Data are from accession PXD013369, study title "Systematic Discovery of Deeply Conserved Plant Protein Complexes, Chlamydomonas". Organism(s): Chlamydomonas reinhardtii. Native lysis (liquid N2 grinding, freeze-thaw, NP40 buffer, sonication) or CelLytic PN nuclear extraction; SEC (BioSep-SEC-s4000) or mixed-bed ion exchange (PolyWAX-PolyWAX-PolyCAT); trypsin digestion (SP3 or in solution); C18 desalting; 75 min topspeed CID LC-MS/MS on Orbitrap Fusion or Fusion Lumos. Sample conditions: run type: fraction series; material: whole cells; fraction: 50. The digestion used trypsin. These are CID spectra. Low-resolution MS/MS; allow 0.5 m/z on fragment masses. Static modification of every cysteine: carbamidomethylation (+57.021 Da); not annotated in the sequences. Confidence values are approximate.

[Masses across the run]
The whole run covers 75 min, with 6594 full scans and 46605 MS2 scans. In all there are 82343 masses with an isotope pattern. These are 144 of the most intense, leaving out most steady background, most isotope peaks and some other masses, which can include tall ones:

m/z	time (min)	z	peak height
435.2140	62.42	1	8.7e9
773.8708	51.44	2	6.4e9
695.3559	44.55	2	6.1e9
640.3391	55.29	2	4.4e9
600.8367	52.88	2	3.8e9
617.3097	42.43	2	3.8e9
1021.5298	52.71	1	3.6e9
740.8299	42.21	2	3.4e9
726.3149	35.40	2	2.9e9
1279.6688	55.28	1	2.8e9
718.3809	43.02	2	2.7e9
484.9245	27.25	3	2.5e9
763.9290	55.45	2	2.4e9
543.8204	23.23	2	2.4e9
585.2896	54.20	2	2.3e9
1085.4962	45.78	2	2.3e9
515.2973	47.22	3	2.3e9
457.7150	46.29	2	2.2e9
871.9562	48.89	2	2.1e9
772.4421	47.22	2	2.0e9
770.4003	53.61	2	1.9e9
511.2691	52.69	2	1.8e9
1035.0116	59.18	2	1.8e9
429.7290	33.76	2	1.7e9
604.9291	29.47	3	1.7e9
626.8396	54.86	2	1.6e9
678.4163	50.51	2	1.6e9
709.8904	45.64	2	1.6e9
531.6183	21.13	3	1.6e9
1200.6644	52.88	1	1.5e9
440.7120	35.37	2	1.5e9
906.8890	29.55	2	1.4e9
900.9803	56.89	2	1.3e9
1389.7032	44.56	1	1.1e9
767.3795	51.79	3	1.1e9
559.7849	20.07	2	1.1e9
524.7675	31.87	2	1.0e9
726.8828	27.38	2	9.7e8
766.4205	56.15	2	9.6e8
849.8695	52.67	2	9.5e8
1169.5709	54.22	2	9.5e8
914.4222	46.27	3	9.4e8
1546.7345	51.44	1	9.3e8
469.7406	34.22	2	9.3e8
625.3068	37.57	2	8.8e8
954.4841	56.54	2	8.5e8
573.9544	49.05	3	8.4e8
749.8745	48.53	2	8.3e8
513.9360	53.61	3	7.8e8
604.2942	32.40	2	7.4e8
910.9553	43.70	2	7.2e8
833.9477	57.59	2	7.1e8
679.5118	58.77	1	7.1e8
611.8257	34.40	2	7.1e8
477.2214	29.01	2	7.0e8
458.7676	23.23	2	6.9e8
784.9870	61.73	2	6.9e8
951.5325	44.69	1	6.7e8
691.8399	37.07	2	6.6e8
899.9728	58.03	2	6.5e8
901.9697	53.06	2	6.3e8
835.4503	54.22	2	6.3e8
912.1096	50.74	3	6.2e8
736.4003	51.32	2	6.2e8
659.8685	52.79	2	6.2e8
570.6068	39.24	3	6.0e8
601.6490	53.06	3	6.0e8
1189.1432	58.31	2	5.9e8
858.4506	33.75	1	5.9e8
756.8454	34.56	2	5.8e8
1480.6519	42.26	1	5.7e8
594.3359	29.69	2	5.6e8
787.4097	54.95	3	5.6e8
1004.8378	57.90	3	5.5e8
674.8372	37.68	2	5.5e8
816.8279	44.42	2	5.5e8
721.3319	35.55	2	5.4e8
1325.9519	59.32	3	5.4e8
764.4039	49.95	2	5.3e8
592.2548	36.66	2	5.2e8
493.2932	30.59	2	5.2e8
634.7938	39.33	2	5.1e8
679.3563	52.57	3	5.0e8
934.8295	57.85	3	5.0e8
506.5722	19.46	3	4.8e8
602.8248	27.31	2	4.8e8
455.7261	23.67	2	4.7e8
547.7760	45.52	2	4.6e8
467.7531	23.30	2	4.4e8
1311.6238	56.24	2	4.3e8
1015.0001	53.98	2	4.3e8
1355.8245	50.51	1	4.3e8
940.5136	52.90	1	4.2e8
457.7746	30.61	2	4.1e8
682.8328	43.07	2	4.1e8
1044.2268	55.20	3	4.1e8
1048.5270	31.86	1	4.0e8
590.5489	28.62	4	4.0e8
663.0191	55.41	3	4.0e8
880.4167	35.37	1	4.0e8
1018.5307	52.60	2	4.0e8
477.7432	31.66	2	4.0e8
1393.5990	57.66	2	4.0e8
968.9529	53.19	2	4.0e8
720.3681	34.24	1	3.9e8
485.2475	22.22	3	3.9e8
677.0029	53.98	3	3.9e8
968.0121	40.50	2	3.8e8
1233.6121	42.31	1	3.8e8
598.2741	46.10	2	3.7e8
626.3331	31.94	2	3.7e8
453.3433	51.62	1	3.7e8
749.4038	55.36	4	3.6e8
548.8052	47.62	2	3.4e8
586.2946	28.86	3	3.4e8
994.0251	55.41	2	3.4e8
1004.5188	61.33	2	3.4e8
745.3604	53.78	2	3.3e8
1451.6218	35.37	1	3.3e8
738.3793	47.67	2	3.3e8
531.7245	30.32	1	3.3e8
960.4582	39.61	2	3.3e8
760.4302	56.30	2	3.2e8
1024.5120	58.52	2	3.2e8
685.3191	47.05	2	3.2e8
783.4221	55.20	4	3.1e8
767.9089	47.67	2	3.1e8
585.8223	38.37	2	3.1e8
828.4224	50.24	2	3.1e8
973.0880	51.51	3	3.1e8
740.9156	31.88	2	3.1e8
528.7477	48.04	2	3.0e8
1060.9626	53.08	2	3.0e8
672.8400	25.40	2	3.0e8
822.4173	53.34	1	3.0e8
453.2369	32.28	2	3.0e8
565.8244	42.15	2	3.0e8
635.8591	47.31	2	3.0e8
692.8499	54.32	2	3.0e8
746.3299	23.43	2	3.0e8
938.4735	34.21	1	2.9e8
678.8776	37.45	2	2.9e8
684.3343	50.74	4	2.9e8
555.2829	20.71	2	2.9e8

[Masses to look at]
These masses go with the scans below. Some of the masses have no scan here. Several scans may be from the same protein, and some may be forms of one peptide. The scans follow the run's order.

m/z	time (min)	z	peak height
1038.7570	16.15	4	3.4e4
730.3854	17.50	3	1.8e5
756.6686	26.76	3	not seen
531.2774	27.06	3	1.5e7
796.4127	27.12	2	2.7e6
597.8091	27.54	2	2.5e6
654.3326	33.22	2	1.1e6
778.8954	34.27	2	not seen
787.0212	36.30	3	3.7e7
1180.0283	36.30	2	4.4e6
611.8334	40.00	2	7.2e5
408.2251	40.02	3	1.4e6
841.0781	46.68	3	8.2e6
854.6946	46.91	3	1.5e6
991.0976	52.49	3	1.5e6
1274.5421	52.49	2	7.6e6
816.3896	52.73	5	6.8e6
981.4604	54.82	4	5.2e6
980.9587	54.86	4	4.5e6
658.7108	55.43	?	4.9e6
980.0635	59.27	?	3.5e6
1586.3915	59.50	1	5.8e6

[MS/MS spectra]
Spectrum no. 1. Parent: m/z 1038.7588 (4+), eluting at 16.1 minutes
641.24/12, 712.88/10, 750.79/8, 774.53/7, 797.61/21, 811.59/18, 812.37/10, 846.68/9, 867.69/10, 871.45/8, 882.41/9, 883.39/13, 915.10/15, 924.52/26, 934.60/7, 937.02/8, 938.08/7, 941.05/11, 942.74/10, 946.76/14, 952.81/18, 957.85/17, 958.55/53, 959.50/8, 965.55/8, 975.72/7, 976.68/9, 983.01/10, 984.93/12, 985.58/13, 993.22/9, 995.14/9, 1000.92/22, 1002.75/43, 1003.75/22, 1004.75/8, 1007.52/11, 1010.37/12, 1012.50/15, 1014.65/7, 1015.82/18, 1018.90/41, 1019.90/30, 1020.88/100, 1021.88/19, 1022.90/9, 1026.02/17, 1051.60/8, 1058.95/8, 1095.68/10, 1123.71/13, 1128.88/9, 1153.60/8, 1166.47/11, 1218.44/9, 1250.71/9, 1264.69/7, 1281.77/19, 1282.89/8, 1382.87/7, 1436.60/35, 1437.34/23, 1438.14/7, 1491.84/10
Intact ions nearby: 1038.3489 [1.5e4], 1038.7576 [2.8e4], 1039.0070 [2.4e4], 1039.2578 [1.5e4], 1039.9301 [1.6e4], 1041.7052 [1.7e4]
Annotation:
1012.50	y(10)
811.59	y(15)++
797.61	y(21)+++
1436.60	y(25)++
641.24	b(5)
1153.60	b(9)
1007.52	b(8)-H2O
1264.69	b(10)-NH3
Peptide call: QQQQQQQQQQPQQQQQQQQQPQQQKPQQAPGTGTR
Confidence in the match: 0.50
Not ruled out: -

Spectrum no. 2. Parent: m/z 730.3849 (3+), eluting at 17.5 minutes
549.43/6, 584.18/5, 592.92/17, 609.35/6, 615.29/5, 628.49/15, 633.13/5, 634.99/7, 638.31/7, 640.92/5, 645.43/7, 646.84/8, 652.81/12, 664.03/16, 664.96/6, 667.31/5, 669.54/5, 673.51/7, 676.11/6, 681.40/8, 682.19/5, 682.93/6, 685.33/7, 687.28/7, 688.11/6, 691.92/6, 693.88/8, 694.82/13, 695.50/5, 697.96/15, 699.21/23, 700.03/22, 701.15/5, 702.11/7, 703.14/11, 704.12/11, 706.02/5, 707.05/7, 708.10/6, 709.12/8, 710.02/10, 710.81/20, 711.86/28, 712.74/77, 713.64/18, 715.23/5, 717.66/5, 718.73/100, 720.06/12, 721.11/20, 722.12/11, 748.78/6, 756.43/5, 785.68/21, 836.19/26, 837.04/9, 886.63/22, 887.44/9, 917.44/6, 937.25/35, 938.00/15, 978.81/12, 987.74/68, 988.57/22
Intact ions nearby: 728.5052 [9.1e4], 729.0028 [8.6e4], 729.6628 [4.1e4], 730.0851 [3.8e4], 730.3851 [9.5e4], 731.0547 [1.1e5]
Annotation:
592.92	y(13)++
628.49	y(14)++ +A
664.03	y(15)++ +A
785.68	y(18)++ +TAA
836.19	y(19)++ +T
886.63	y(20)++ +T
937.25	y(21)++ +T
987.74	y(22)++ +T
681.40	b(15)++
Peptide call: SQTTTTTAAAASPATATKPAAAAK
Confidence in the match: 0.90
Not ruled out: -

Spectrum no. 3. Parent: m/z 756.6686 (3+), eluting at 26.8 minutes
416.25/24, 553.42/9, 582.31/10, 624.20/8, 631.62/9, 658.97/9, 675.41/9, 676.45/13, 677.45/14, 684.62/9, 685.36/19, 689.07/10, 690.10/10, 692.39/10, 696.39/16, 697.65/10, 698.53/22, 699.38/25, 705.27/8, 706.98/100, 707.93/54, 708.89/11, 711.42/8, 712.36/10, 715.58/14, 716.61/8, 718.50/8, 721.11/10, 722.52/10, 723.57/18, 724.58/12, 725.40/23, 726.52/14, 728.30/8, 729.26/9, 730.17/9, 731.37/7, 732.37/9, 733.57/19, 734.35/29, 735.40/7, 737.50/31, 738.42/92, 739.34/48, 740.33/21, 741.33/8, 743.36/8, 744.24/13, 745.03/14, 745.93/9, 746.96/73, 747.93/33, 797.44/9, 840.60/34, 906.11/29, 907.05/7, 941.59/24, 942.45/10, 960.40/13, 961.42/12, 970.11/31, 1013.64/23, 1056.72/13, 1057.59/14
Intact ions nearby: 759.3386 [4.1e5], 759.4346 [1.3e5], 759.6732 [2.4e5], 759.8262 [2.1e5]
Annotation:
797.44	y(8)
960.40	y(9) +Y
715.58	y(14)++
840.60	y(16)++ +YS
906.11	y(17)++ +M
941.59	y(18)++ +A
970.11	y(19)++ +G
1013.64	y(20)++ +S
705.27	y(21)+++ +S
737.50	y(22)+++ +P
Peptide call: GPSSGAMYSANGQVYGDNAAGHR with an M+1 precursor
Confidence in the match: 0.90
Not ruled out: -

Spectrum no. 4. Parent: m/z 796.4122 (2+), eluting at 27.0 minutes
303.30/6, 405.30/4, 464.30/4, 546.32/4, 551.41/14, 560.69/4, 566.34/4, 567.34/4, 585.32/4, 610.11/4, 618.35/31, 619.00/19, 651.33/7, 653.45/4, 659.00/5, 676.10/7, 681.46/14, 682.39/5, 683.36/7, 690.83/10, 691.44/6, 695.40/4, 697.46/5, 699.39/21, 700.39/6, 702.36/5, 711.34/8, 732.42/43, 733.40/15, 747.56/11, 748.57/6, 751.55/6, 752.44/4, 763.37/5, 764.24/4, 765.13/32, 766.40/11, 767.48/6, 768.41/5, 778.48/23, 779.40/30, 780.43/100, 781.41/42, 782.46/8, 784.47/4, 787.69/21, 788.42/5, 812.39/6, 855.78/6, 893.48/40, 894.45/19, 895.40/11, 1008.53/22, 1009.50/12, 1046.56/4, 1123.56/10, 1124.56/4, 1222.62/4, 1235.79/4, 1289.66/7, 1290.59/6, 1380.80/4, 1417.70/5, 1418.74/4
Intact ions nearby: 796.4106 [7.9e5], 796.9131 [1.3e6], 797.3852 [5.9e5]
Annotation:
303.30	y(2) +KR
546.32	y(4) +NE
683.36	y(5) +H
780.43	y(6) +P
893.48	y(7) +I
1008.53	y(8) +D
1235.79	y(11) +GGL
618.35	y(11)++
676.10	y(12)++ +D
732.42	y(13)++ +L
699.39	b(8)
812.39	b(9) +I
1046.56	b(11) +PH
1289.66	b(13) +NE
1417.70	b(14) +K
763.37	y(6)-NH3
566.34	b(7)-H2O
681.46	b(8)-H2O
784.47	a(9)
787.69	prec-H2O++
682.39	b(8)-H2O iso1
700.39	b(8) iso1
781.41	y(6) iso1
894.45	y(7) iso1
1009.50	y(8) iso1
1290.59	b(13) iso1
1418.74	b(14) iso1
Peptide call: GALDGGLDIPHNEKR
Confidence in the match: 0.99
Not ruled out: -

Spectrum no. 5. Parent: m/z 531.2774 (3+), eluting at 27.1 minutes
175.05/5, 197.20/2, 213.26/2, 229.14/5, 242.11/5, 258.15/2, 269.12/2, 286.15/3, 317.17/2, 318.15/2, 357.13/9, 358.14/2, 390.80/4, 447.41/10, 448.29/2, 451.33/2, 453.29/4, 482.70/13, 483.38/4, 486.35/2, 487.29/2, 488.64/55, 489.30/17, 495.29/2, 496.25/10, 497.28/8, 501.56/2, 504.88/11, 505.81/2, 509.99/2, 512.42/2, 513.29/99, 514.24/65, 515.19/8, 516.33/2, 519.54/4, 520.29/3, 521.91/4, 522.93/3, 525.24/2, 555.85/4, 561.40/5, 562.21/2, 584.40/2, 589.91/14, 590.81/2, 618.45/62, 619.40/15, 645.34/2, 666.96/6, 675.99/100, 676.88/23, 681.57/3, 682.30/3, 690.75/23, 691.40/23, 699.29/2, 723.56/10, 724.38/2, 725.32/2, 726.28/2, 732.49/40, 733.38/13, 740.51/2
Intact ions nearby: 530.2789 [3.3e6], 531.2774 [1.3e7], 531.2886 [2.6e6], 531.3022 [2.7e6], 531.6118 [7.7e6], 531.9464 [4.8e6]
Same neutral mass as scan 4, in a different charge state and at about the same time. Shared peaks include scan 4's y(11)++, y(12)++ and y(13)++.
Annotation:
175.05	y(1) +R
447.41	y(7)++
504.88	y(8)++ +D
561.40	y(9)++ +L
589.91	y(10)++ +G
618.45	y(11)++ +G
675.99	y(12)++ +D
732.49	y(13)++ +L
488.64	y(13)+++
242.11	b(3) +GAL
357.13	b(4) +D
286.15	y(2)-NH3
723.56	y(13)-H2O++
496.25	y(8)-NH3++ or y(8)-H2O++
358.14	b(4) iso1
Peptide call: GALDGGLDIPHNEKR
Confidence in the match: 0.99
Not ruled out: -

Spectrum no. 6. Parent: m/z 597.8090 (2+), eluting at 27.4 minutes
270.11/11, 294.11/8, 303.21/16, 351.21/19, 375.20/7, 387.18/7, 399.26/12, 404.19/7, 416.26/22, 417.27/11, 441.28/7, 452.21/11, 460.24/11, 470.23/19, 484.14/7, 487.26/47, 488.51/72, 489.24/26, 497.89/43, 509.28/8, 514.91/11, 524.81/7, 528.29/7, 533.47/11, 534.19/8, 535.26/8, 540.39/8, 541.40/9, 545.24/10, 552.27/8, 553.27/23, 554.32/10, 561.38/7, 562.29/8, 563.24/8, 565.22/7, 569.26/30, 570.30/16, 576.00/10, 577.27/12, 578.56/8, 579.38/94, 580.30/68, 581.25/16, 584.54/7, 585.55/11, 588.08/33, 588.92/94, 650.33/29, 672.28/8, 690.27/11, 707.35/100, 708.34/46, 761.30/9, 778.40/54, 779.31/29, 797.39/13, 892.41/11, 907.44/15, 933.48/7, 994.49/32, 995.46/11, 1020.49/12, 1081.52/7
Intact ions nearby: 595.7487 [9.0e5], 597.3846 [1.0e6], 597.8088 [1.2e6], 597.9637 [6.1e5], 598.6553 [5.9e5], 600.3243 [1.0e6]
Annotation:
303.21	y(2) +QR
416.26	y(3) +L
487.26	y(4) +A
650.33	y(5) +Y
707.35	y(6) +G
778.40	y(7) +A
907.44	y(8) +E
994.49	y(9) +S
497.89	y(9)++
1081.52	y(10) +S
541.40	y(10)++
545.24	b(6)
892.41	b(9) +YAL
1020.49	b(10) +Q
270.11	b(3)-H2O
528.29	b(6)-NH3
690.27	b(7)-H2O
761.30	b(8)-H2O
460.24	a(5)
399.26	y(3)-NH3 or b(4)-H2O
470.23	b(5)-H2O or y(4)-NH3
588.92	prec-H2O++
995.46	y(9) iso1
Peptide call: LSSEAGYALQR
Confidence in the match: 0.99
Not ruled out: -

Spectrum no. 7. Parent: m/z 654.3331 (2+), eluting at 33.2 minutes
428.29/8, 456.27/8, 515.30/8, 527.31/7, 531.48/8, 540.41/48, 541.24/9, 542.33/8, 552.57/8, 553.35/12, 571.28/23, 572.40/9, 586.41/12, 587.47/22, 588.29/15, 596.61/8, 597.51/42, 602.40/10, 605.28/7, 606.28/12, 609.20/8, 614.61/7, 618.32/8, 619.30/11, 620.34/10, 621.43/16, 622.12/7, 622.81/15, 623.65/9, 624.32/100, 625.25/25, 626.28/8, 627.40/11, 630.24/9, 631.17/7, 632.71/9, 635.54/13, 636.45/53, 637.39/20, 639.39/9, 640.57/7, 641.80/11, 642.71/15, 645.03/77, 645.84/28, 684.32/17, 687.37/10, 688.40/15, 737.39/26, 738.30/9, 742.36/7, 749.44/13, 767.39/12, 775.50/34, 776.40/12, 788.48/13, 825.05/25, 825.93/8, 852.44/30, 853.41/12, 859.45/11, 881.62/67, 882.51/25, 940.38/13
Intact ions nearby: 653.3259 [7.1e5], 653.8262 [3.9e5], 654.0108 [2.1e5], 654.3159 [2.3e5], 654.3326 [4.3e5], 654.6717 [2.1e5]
Annotation:
527.31	y(4)
624.32	y(5) +P
737.39	y(6) +I
852.44	y(7) +D
540.41	y(10)++ +GGL
456.27	b(5)
571.28	b(6) +D
684.32	b(7) +I
606.28	y(5)-H2O
428.29	a(5)
645.03	prec-H2O++
572.40	b(6) iso1
625.25	y(5) iso1
738.30	y(6) iso1
853.41	y(7) iso1
Peptide call: LDGGLDIPHNEK
Confidence in the match: 0.99
Not ruled out: -

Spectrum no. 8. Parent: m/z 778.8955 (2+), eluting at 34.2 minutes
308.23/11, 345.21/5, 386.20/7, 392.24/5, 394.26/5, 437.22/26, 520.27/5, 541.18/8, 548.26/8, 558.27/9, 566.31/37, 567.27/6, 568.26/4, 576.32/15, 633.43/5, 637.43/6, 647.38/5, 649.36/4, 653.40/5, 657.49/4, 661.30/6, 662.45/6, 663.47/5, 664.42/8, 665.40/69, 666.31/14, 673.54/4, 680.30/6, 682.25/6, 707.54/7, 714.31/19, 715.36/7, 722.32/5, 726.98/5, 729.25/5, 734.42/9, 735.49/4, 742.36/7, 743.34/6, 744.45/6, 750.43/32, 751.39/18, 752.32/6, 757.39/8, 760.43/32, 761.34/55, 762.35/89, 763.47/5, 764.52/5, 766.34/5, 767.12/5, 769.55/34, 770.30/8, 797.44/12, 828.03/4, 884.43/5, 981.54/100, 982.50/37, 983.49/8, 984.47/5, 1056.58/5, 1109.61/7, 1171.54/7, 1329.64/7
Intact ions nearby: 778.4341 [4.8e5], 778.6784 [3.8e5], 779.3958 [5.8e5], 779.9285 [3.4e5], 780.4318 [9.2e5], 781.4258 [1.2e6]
Annotation:
386.20	y(4)
797.44	y(8)
884.43	y(9) +S
981.54	y(10) +P
1109.61	y(11) +Q
576.32	b(6)
760.43	b(8) +PS
1171.54	b(12)
558.27	b(6)-H2O
742.36	b(8)-H2O
548.26	a(6)
769.55	prec-H2O++
982.50	y(10) iso1
Peptide call: VGGSFQPSPSNLGPGR
Confidence in the match: 0.90
Not ruled out: -

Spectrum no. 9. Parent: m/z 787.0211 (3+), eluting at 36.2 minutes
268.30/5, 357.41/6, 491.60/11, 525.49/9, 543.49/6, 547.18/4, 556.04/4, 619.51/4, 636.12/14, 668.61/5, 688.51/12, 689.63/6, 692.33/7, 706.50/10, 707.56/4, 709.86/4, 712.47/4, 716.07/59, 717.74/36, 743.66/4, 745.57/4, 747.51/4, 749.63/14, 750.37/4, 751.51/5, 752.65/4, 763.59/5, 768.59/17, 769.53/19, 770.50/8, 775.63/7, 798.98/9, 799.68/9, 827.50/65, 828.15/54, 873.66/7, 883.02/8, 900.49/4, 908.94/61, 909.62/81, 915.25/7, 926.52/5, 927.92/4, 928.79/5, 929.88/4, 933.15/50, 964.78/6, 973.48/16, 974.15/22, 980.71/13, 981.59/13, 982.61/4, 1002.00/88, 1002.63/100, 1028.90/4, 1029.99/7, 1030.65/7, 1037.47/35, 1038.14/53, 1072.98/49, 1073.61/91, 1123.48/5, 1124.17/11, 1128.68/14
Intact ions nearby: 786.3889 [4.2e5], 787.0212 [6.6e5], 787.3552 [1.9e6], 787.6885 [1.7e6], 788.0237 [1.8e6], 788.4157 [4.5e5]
Annotation:
619.51	y(7)
747.51	y(8) +Q
556.04	y(11)++ +EPH
636.12	y(12)++ +C
717.74	y(13)++ +Y
798.98	y(14)++ +Y
827.50	y(15)++ +G
908.94	y(16)++ +Y
973.48	y(17)++ +E
1002.00	y(18)++ +G
1037.47	y(19)++ +A
1072.98	y(20)++ +A
716.07	y(20)+++
1123.48	y(21)++ +T
749.63	y(21)+++
357.41	b(4)
706.50	b(7) +GEY
926.52	b(9) +GY
491.60	y(10)++ or y(5)
707.56	b(7) iso1
Peptide call: LTAAGEYGYYCEPHQGAGMVGK
Confidence in the match: 0.99
Not ruled out: -

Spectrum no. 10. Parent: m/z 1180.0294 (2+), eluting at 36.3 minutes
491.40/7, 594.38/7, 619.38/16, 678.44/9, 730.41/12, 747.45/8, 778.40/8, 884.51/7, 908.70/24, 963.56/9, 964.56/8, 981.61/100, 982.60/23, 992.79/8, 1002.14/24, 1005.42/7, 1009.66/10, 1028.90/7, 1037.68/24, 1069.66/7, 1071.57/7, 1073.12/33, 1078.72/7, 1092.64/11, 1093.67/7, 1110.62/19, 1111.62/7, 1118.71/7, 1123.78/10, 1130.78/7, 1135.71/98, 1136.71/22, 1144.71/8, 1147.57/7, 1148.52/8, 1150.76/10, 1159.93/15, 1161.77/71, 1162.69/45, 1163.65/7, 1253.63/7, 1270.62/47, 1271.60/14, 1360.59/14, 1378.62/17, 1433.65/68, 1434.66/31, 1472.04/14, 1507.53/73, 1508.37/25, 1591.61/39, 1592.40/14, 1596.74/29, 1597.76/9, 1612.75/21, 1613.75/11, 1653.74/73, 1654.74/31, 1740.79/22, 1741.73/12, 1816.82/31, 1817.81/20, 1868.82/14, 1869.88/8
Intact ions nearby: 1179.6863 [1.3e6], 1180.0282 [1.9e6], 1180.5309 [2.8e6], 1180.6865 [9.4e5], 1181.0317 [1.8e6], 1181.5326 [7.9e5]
Same neutral mass as scan 9, in a different charge state and at about the same time. Recurring here: scan 9's y(7), y(8), y(18)++, y(19)++, y(20)++ and y(21)++.
Annotation:
491.40	y(5)
619.38	y(7) +GA
747.45	y(8) +Q
884.51	y(9) +H
981.61	y(10) +P
1110.62	y(11) +E
1270.62	y(12) +C
1433.65	y(13) +Y
1596.74	y(14) +Y
1653.74	y(15) +G
1816.82	y(16) +Y
1002.14	y(18)++ +GE
1037.68	y(19)++ +A
1073.12	y(20)++ +A
1123.78	y(21)++ +T
1378.62	b(12)
1612.75	b(14) +PH
1740.79	b(15) +Q
1868.82	b(17) +GA
1078.72	b(20)++ +GMV
730.41	y(8)-NH3
963.56	y(10)-H2O
1092.64	y(11)-H2O
1253.63	y(12)-NH3
1071.57	b(10)-H2O
1360.59	b(12)-H2O
678.44	a(7)
982.60	y(10) iso1
1093.67	y(11)-H2O iso1
1111.62	y(11) iso1
1271.60	y(12) iso1
1434.66	y(13) iso1
1597.76	y(14) iso1
1613.75	b(14) iso1
1654.74	y(15) iso1
1741.73	b(15) iso1
1817.81	y(16) iso1
1869.88	b(17) iso1
Peptide call: LTAAGEYGYYCEPHQGAGMVGK
Confidence in the match: 0.99
Not ruled out: -

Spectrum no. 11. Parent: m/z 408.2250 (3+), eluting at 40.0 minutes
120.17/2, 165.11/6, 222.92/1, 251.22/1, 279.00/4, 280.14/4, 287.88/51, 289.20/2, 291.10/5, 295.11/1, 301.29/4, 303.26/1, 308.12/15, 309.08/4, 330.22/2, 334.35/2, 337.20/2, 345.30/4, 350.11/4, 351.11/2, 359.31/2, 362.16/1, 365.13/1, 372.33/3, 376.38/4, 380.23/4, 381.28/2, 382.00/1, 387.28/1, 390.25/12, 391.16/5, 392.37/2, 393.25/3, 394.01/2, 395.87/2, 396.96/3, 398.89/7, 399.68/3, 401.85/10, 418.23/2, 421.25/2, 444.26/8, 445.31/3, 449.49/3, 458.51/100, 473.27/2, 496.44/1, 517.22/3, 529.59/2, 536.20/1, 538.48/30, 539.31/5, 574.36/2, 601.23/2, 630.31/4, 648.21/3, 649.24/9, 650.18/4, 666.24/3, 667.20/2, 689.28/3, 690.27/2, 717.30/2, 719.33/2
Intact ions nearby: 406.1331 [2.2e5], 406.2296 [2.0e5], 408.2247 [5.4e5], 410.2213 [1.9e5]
Annotation:
473.27	y(4)
287.88	y(5)++ +T
689.28	y(6) +D
345.30	y(6)++
401.85	y(7)++ +L
458.51	y(8)++ +L
538.48	y(9)++ +C
308.12	b(2) +FC
421.25	b(3) +L
649.24	b(5) +LD
280.14	a(2)
650.18	b(5) iso1
690.27	y(6) iso1
Peptide call: FCLLDTGLKR
Confidence in the match: 0.99
Not ruled out: -

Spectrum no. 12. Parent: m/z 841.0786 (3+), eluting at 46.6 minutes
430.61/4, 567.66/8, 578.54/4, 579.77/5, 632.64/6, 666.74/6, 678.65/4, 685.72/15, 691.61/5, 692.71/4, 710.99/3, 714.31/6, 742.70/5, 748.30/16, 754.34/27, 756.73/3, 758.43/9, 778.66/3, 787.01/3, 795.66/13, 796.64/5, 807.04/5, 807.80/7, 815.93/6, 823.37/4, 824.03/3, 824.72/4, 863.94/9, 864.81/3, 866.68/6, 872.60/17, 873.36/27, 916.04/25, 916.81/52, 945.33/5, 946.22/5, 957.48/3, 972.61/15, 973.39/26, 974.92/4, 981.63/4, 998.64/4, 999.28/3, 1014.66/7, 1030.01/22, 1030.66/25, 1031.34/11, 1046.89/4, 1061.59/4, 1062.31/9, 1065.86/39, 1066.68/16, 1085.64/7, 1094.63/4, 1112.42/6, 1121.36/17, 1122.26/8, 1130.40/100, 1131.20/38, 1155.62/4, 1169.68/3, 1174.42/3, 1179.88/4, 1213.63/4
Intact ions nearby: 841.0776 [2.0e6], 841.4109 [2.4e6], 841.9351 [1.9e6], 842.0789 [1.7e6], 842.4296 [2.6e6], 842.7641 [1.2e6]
Annotation:
430.61	y(4)
567.66	y(5) +H
666.74	y(6) +V
795.66	y(7) +E
866.68	y(8) +A
872.60	y(16)++
916.04	y(17)++ +S
972.61	y(18)++ +L
1065.86	y(20)++ +AD
1130.40	y(21)++ +E
1179.88	y(22)++ +V
578.54	b(5)
691.61	b(6) +L
1046.89	b(19)++
1174.42	b(22)++ +AAI
1121.36	y(21)-H2O++
1030.01	y(9) or y(19)++
796.64	y(7) iso1
Peptide call: YVEADLSGGDLEDKYAEVHAAIR
Confidence in the match: 0.99
Not ruled out: -

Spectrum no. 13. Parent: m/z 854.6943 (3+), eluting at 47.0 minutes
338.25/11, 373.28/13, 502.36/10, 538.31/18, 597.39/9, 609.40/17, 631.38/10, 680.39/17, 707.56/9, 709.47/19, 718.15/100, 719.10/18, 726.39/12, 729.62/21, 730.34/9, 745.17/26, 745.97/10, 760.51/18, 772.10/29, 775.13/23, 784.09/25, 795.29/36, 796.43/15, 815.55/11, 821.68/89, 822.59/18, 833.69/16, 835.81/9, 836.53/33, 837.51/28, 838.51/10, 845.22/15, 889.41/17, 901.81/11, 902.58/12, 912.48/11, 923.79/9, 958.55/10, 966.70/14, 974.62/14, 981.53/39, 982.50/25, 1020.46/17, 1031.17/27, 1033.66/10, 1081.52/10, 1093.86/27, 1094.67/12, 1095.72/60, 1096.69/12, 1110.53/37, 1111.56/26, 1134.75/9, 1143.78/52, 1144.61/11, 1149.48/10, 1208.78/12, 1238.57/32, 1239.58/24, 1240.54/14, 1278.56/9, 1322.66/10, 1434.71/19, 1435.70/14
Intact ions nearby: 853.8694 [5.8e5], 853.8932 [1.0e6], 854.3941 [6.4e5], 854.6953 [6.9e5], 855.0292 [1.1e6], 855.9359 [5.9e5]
Annotation:
373.28	y(3) +PEK
502.36	y(4) +E
631.38	y(5) +E
760.51	y(6) +E
889.41	y(7) +E
1020.46	y(8) +M
1149.48	y(9) +E
1278.56	y(10) +E
795.29	y(12)++ +YM[Oxidation]
538.31	b(5)
338.25	b(6)++ +H
974.62	b(9) +VAE
707.56	b(12)++ +YM[Oxidation]E
772.10	b(13)++ +E
901.81	b(15)++ +ME
966.70	b(16)++ +E
1031.17	b(17)++ +E
1095.72	b(18)++ +E
1208.78	b(20)++ +PE
1143.78	y(19)++ or b(19)++
Peptide call: YIFGGHVAEYM[Oxidation]EEMEEEEPEK
Confidence in the match: 0.99
Not ruled out: -

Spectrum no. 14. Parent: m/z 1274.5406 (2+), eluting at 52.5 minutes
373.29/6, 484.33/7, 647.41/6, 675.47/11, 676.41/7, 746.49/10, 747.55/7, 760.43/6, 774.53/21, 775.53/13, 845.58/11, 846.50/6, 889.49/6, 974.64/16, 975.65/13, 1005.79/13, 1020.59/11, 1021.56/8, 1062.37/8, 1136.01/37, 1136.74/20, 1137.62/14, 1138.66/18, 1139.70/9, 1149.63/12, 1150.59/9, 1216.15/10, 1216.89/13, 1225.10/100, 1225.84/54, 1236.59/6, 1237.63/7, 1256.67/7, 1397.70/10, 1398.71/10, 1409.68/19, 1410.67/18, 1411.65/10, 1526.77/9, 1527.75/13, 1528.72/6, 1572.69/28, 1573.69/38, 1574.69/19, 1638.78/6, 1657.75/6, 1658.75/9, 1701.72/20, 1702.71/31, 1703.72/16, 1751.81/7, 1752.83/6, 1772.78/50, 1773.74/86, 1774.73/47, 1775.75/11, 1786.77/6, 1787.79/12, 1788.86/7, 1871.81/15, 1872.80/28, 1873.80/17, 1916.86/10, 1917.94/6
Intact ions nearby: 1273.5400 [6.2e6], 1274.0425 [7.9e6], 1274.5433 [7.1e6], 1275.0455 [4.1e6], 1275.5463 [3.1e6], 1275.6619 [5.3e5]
Annotation:
373.29	y(3) +PEK
760.43	y(6) +EEE
889.49	y(7) +E
1020.59	y(8) +M
1149.63	y(9) +E
1409.68	y(11) +ME
1572.69	y(12) +Y
1701.72	y(13) +E
1772.78	y(14) +A
1871.81	y(15) +V
675.47	b(6)
774.53	b(7) +V
845.58	b(8) +A
974.64	b(9) +E
1137.62	b(10) +Y
1397.70	b(12) +ME
1526.77	b(13) +E
1657.75	b(14) +M
1786.77	b(15) +E
484.33	y(4)-H2O
647.41	a(6)
746.49	a(7)
676.41	b(6) iso1
775.53	b(7) iso1
846.50	b(8) iso1
975.65	b(9) iso1
1021.56	y(8) iso1
1150.59	y(9) iso1
1398.71	b(12) iso1
1410.67	y(11) iso1
Peptide call: YIFGGHVAEYMEEMEEEEPEK with an M+2 precursor
Confidence in the match: 0.99
Not ruled out: -

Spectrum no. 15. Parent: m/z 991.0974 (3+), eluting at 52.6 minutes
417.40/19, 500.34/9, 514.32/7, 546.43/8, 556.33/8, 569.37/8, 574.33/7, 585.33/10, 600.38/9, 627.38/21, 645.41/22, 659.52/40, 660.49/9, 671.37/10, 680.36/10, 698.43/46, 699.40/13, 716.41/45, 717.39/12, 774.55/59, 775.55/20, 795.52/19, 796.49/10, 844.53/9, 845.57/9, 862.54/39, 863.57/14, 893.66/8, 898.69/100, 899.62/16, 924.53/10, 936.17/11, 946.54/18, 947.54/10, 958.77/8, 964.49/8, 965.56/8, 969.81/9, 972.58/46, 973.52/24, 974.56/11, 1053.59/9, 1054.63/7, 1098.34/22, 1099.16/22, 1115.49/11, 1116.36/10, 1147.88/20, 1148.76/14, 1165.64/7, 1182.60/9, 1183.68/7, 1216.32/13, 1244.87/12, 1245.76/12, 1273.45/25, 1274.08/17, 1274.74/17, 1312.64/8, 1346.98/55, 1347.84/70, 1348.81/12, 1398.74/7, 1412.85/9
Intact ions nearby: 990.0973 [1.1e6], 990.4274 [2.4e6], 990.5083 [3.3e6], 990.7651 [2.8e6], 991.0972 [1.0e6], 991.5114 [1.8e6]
Annotation:
569.37	y(4)
698.43	y(5) +E
795.52	y(6) +P
924.53	y(7) +E
1053.59	y(8) +E
1182.60	y(9) +E
1098.34	y(17)++
1147.88	y(18)++ +V
1216.32	y(19)++ +H
1244.87	y(20)++ +G
1273.45	y(21)++ +G
1346.98	y(22)++ +F
774.55	b(7)
845.57	b(8) +A
958.77	b(16)++
680.36	y(5)-H2O
1165.64	y(9)-NH3
946.54	a(9)
775.55	b(7) iso1
796.49	y(6) iso1
1054.63	y(8) iso1
1183.68	y(9) iso1
Peptide call: YIFGGHVAEYMEEMEEEEPEKYMK with an M+3 precursor
Confidence in the match: 0.99
Not ruled out: -

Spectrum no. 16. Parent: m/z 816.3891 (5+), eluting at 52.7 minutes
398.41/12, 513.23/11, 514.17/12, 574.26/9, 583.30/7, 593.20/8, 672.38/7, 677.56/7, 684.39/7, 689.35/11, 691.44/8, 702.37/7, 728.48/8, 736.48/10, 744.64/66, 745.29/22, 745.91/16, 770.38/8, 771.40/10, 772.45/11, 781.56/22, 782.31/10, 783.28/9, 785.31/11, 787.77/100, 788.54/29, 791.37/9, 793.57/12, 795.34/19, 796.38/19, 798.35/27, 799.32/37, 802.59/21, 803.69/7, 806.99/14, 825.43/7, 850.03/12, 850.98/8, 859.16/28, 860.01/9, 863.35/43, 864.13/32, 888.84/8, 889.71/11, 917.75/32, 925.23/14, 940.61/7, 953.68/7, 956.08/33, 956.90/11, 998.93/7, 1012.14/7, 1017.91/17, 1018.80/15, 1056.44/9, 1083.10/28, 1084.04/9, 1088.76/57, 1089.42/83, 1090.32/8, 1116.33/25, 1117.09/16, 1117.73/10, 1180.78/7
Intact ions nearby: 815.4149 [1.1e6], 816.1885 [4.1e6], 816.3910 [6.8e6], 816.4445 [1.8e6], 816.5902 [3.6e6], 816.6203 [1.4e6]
Annotation:
574.26	y(5)
689.35	y(6) +D
953.68	y(16)++
1116.33	y(19)++ +PVE
744.64	y(19)+++
1180.78	y(20)++ +E
787.77	y(20)+++
825.43	y(21)+++ +I
863.35	y(22)+++ +N
917.75	y(23)+++ +Y
956.08	y(24)+++ +D
998.93	y(25)+++ +E
1056.44	y(27)+++ +DG
1088.76	y(28)+++ +P
583.30	b(5)
684.39	b(6) +T
513.23	b(9)++ +EPD
745.29	b(13)++
859.16	b(15)++ +NI
672.38	y(6)-NH3
795.34	b(7)-H2O
796.38	b(7)-NH3
785.31	a(7) or y(7)-NH3
802.59	y(7) or b(14)++
1017.91	y(17)++ or y(26)+++
Peptide call: HYPGQTEPDGEDYNIEPVEEGPRPFFCLLDTGLKR with an M+2 precursor
Confidence in the match: 0.95
Not ruled out: -

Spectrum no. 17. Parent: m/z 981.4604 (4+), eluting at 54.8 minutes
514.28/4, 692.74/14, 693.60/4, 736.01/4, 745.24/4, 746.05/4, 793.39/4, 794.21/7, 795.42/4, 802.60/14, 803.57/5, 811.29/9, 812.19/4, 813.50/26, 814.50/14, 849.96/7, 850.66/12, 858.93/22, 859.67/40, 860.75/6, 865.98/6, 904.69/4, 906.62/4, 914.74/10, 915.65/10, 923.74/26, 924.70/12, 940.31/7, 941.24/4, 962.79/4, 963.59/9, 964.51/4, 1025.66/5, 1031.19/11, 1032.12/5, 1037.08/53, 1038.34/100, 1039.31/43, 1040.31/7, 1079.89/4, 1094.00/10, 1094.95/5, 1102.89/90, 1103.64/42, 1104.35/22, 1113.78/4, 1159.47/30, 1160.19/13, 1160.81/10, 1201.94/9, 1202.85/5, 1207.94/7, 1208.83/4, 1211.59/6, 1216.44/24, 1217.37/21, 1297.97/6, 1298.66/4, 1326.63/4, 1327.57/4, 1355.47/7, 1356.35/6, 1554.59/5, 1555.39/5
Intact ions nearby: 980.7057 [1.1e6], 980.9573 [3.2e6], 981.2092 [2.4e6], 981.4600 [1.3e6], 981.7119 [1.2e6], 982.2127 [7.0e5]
Annotation:
1038.34	y(18)++
692.74	y(18)+++
1102.89	y(19)++ +E
1159.47	y(20)++ +I
1216.44	y(21)++ +N
1297.97	y(22)++ +Y
1355.47	y(23)++ +D
813.50	b(7)
1211.59	b(11)
1326.63	b(12) +D
802.60	b(14)++ +YN
858.93	b(15)++ +I
923.74	b(16)++ +E
859.67	y(22)-H2O+++
811.29	y(21)+++ or y(14)++
1094.00	y(19)-NH3++ or y(19)-H2O++
1201.94	b(31)+++ or y(32)-NH3+++
814.50	b(7) iso1
1327.57	b(12) iso1
Peptide call: HYPGQTEPDGEDYNIEPVEEGPRPFFCLLDTGLK with an M+3 precursor
Confidence in the match: 0.85
Not ruled out: HYPGQTEPDGEDYN[Deamidated]IEPVEEGPRPFFCLLDTGLK with an M+2 precursor (0.05)
The extra dalton could be deamidation or an isotope peak.

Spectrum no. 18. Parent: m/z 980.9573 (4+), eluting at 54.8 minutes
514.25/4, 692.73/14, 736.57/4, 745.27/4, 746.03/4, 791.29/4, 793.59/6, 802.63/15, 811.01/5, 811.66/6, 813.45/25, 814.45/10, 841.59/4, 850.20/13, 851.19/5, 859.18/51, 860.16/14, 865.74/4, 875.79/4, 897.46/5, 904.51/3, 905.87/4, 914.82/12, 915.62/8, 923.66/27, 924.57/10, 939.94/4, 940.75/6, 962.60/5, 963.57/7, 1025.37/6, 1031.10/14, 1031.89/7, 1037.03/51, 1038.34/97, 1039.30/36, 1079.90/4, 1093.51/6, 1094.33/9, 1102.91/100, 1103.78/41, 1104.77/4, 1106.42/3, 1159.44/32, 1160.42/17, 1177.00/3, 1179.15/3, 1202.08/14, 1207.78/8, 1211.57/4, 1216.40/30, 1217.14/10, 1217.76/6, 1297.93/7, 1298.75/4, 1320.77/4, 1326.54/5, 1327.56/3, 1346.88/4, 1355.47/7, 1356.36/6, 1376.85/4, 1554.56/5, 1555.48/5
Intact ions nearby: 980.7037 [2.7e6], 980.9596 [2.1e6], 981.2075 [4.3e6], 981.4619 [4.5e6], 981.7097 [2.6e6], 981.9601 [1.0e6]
Annotation:
939.94	y(16)++
1038.34	y(18)++ +PV
692.73	y(18)+++
1102.91	y(19)++ +E
1159.44	y(20)++ +I
1216.40	y(21)++ +N
1297.93	y(22)++ +Y
813.45	b(7)
1025.37	b(9) +PD
1211.57	b(11) +GE
1326.54	b(12) +D
745.27	b(13)++ +Y
802.63	b(14)++ +N
859.18	b(15)++ +I
923.66	b(16)++ +E
1179.15	b(21)++
1202.08	b(31)+++
814.45	b(7) iso1
1327.56	b(12) iso1
Peptide call: HYPGQTEPDGEDYNIEPVEEGPRPFFCLLDTGLK with an M+1 precursor
Confidence in the match: 0.45
Not ruled out: HYPGQTEPDGEDYN[Deamidated]IEPVEEGPRPFFCLLDTGLK (0.30)
The extra dalton could be deamidation or an isotope peak.

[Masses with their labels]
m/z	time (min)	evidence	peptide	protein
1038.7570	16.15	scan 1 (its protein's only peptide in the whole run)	QQQQQQQQQQPQQQQQQQQQPQQQKPQQAPGTGTR (uncertain)	SAP domain-containing protein (A0A2K3D384), if the peptide is right (rests on one peptide)
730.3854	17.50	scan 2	SQTTTTTAAAASPATATKPAAAAK	Uncharacterized protein (A0A2K3CN41)
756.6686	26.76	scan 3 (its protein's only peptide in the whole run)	GPSSGAMYSANGQVYGDNAAGHR with an M+1 precursor	C3H1-type domain-containing protein (A0A2K3DV62) (rests on one peptide)
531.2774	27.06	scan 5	GALDGGLDIPHNEKR	Large ribosomal subunit protein uL18 C-terminal eukaryotes domain-containing protein (A8HP55)
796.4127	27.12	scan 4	GALDGGLDIPHNEKR	Large ribosomal subunit protein uL18 C-terminal eukaryotes domain-containing protein (A8HP55)
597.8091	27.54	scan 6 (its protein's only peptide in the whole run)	LSSEAGYALQR	C3H1-type domain-containing protein (A0A2K3DV62) (rests on one peptide)
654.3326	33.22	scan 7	LDGGLDIPHNEK	Large ribosomal subunit protein uL18 C-terminal eukaryotes domain-containing protein (A8HP55)
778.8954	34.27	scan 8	VGGSFQPSPSNLGPGR	Uncharacterized protein (A0A2K3CN41)
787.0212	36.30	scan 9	LTAAGEYGYYCEPHQGAGMVGK	PETE
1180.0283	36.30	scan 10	LTAAGEYGYYCEPHQGAGMVGK	PETE
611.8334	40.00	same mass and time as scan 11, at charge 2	FCLLDTGLKR	Large ribosomal subunit protein uL18 C-terminal eukaryotes domain-containing protein (A8HP55)
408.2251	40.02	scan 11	FCLLDTGLKR	Large ribosomal subunit protein uL18 C-terminal eukaryotes domain-containing protein (A8HP55)
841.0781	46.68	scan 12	YVEADLSGGDLEDKYAEVHAAIR	Large ribosomal subunit protein uL18 C-terminal eukaryotes domain-containing protein (A8HP55)
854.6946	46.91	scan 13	YIFGGHVAEYM[Oxidation]EEMEEEEPEK	Large ribosomal subunit protein uL18 C-terminal eukaryotes domain-containing protein (A8HP55)
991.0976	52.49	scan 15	YIFGGHVAEYMEEMEEEEPEKYMK with an M+3 precursor	Large ribosomal subunit protein uL18 C-terminal eukaryotes domain-containing protein (A8HP55)
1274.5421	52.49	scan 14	YIFGGHVAEYMEEMEEEEPEK with an M+2 precursor	Large ribosomal subunit protein uL18 C-terminal eukaryotes domain-containing protein (A8HP55)
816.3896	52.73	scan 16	HYPGQTEPDGEDYNIEPVEEGPRPFFCLLDTGLKR with an M+2 precursor	Large ribosomal subunit protein uL18 C-terminal eukaryotes domain-containing protein (A8HP55)
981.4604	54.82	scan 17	HYPGQTEPDGEDYNIEPVEEGPRPFFCLLDTGLK with an M+3 precursor	Large ribosomal subunit protein uL18 C-terminal eukaryotes domain-containing protein (A8HP55)
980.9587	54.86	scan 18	HYPGQTEPDGEDYNIEPVEEGPRPFFCLLDTGLK with an M+1 precursor (only a guess)	Large ribosomal subunit protein uL18 C-terminal eukaryotes domain-containing protein (A8HP55), if the peptide is right
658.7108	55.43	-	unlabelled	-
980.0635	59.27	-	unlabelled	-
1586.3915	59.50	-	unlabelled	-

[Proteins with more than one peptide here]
- Scans 2 and 8: 2 peptides of Uncharacterized protein (CHLRE_24g755747v5, A0A2K3CN41). These scans cover residues 248-263 and 1109-1132 of its 1545 residues.
- Scans 3 and 6: 2 peptides of C3H1-type domain-containing protein (CHLRE_03g144947v5, A0A2K3DV62). These scans cover residues 405-427 and 795-805 of its 921 residues.
- Scans 4, 5, 7, 11, 12, 13, 14, 15, 16 and 17: 8 peptides of Large ribosomal subunit protein uL18 C-terminal eukaryotes domain-containing protein (CHLRE_14g621450v5, A8HP55). These scans cover residues 118-152, 165-179, 198-221 and 226-248 of its 293 residues. Scan 18 may belong here too.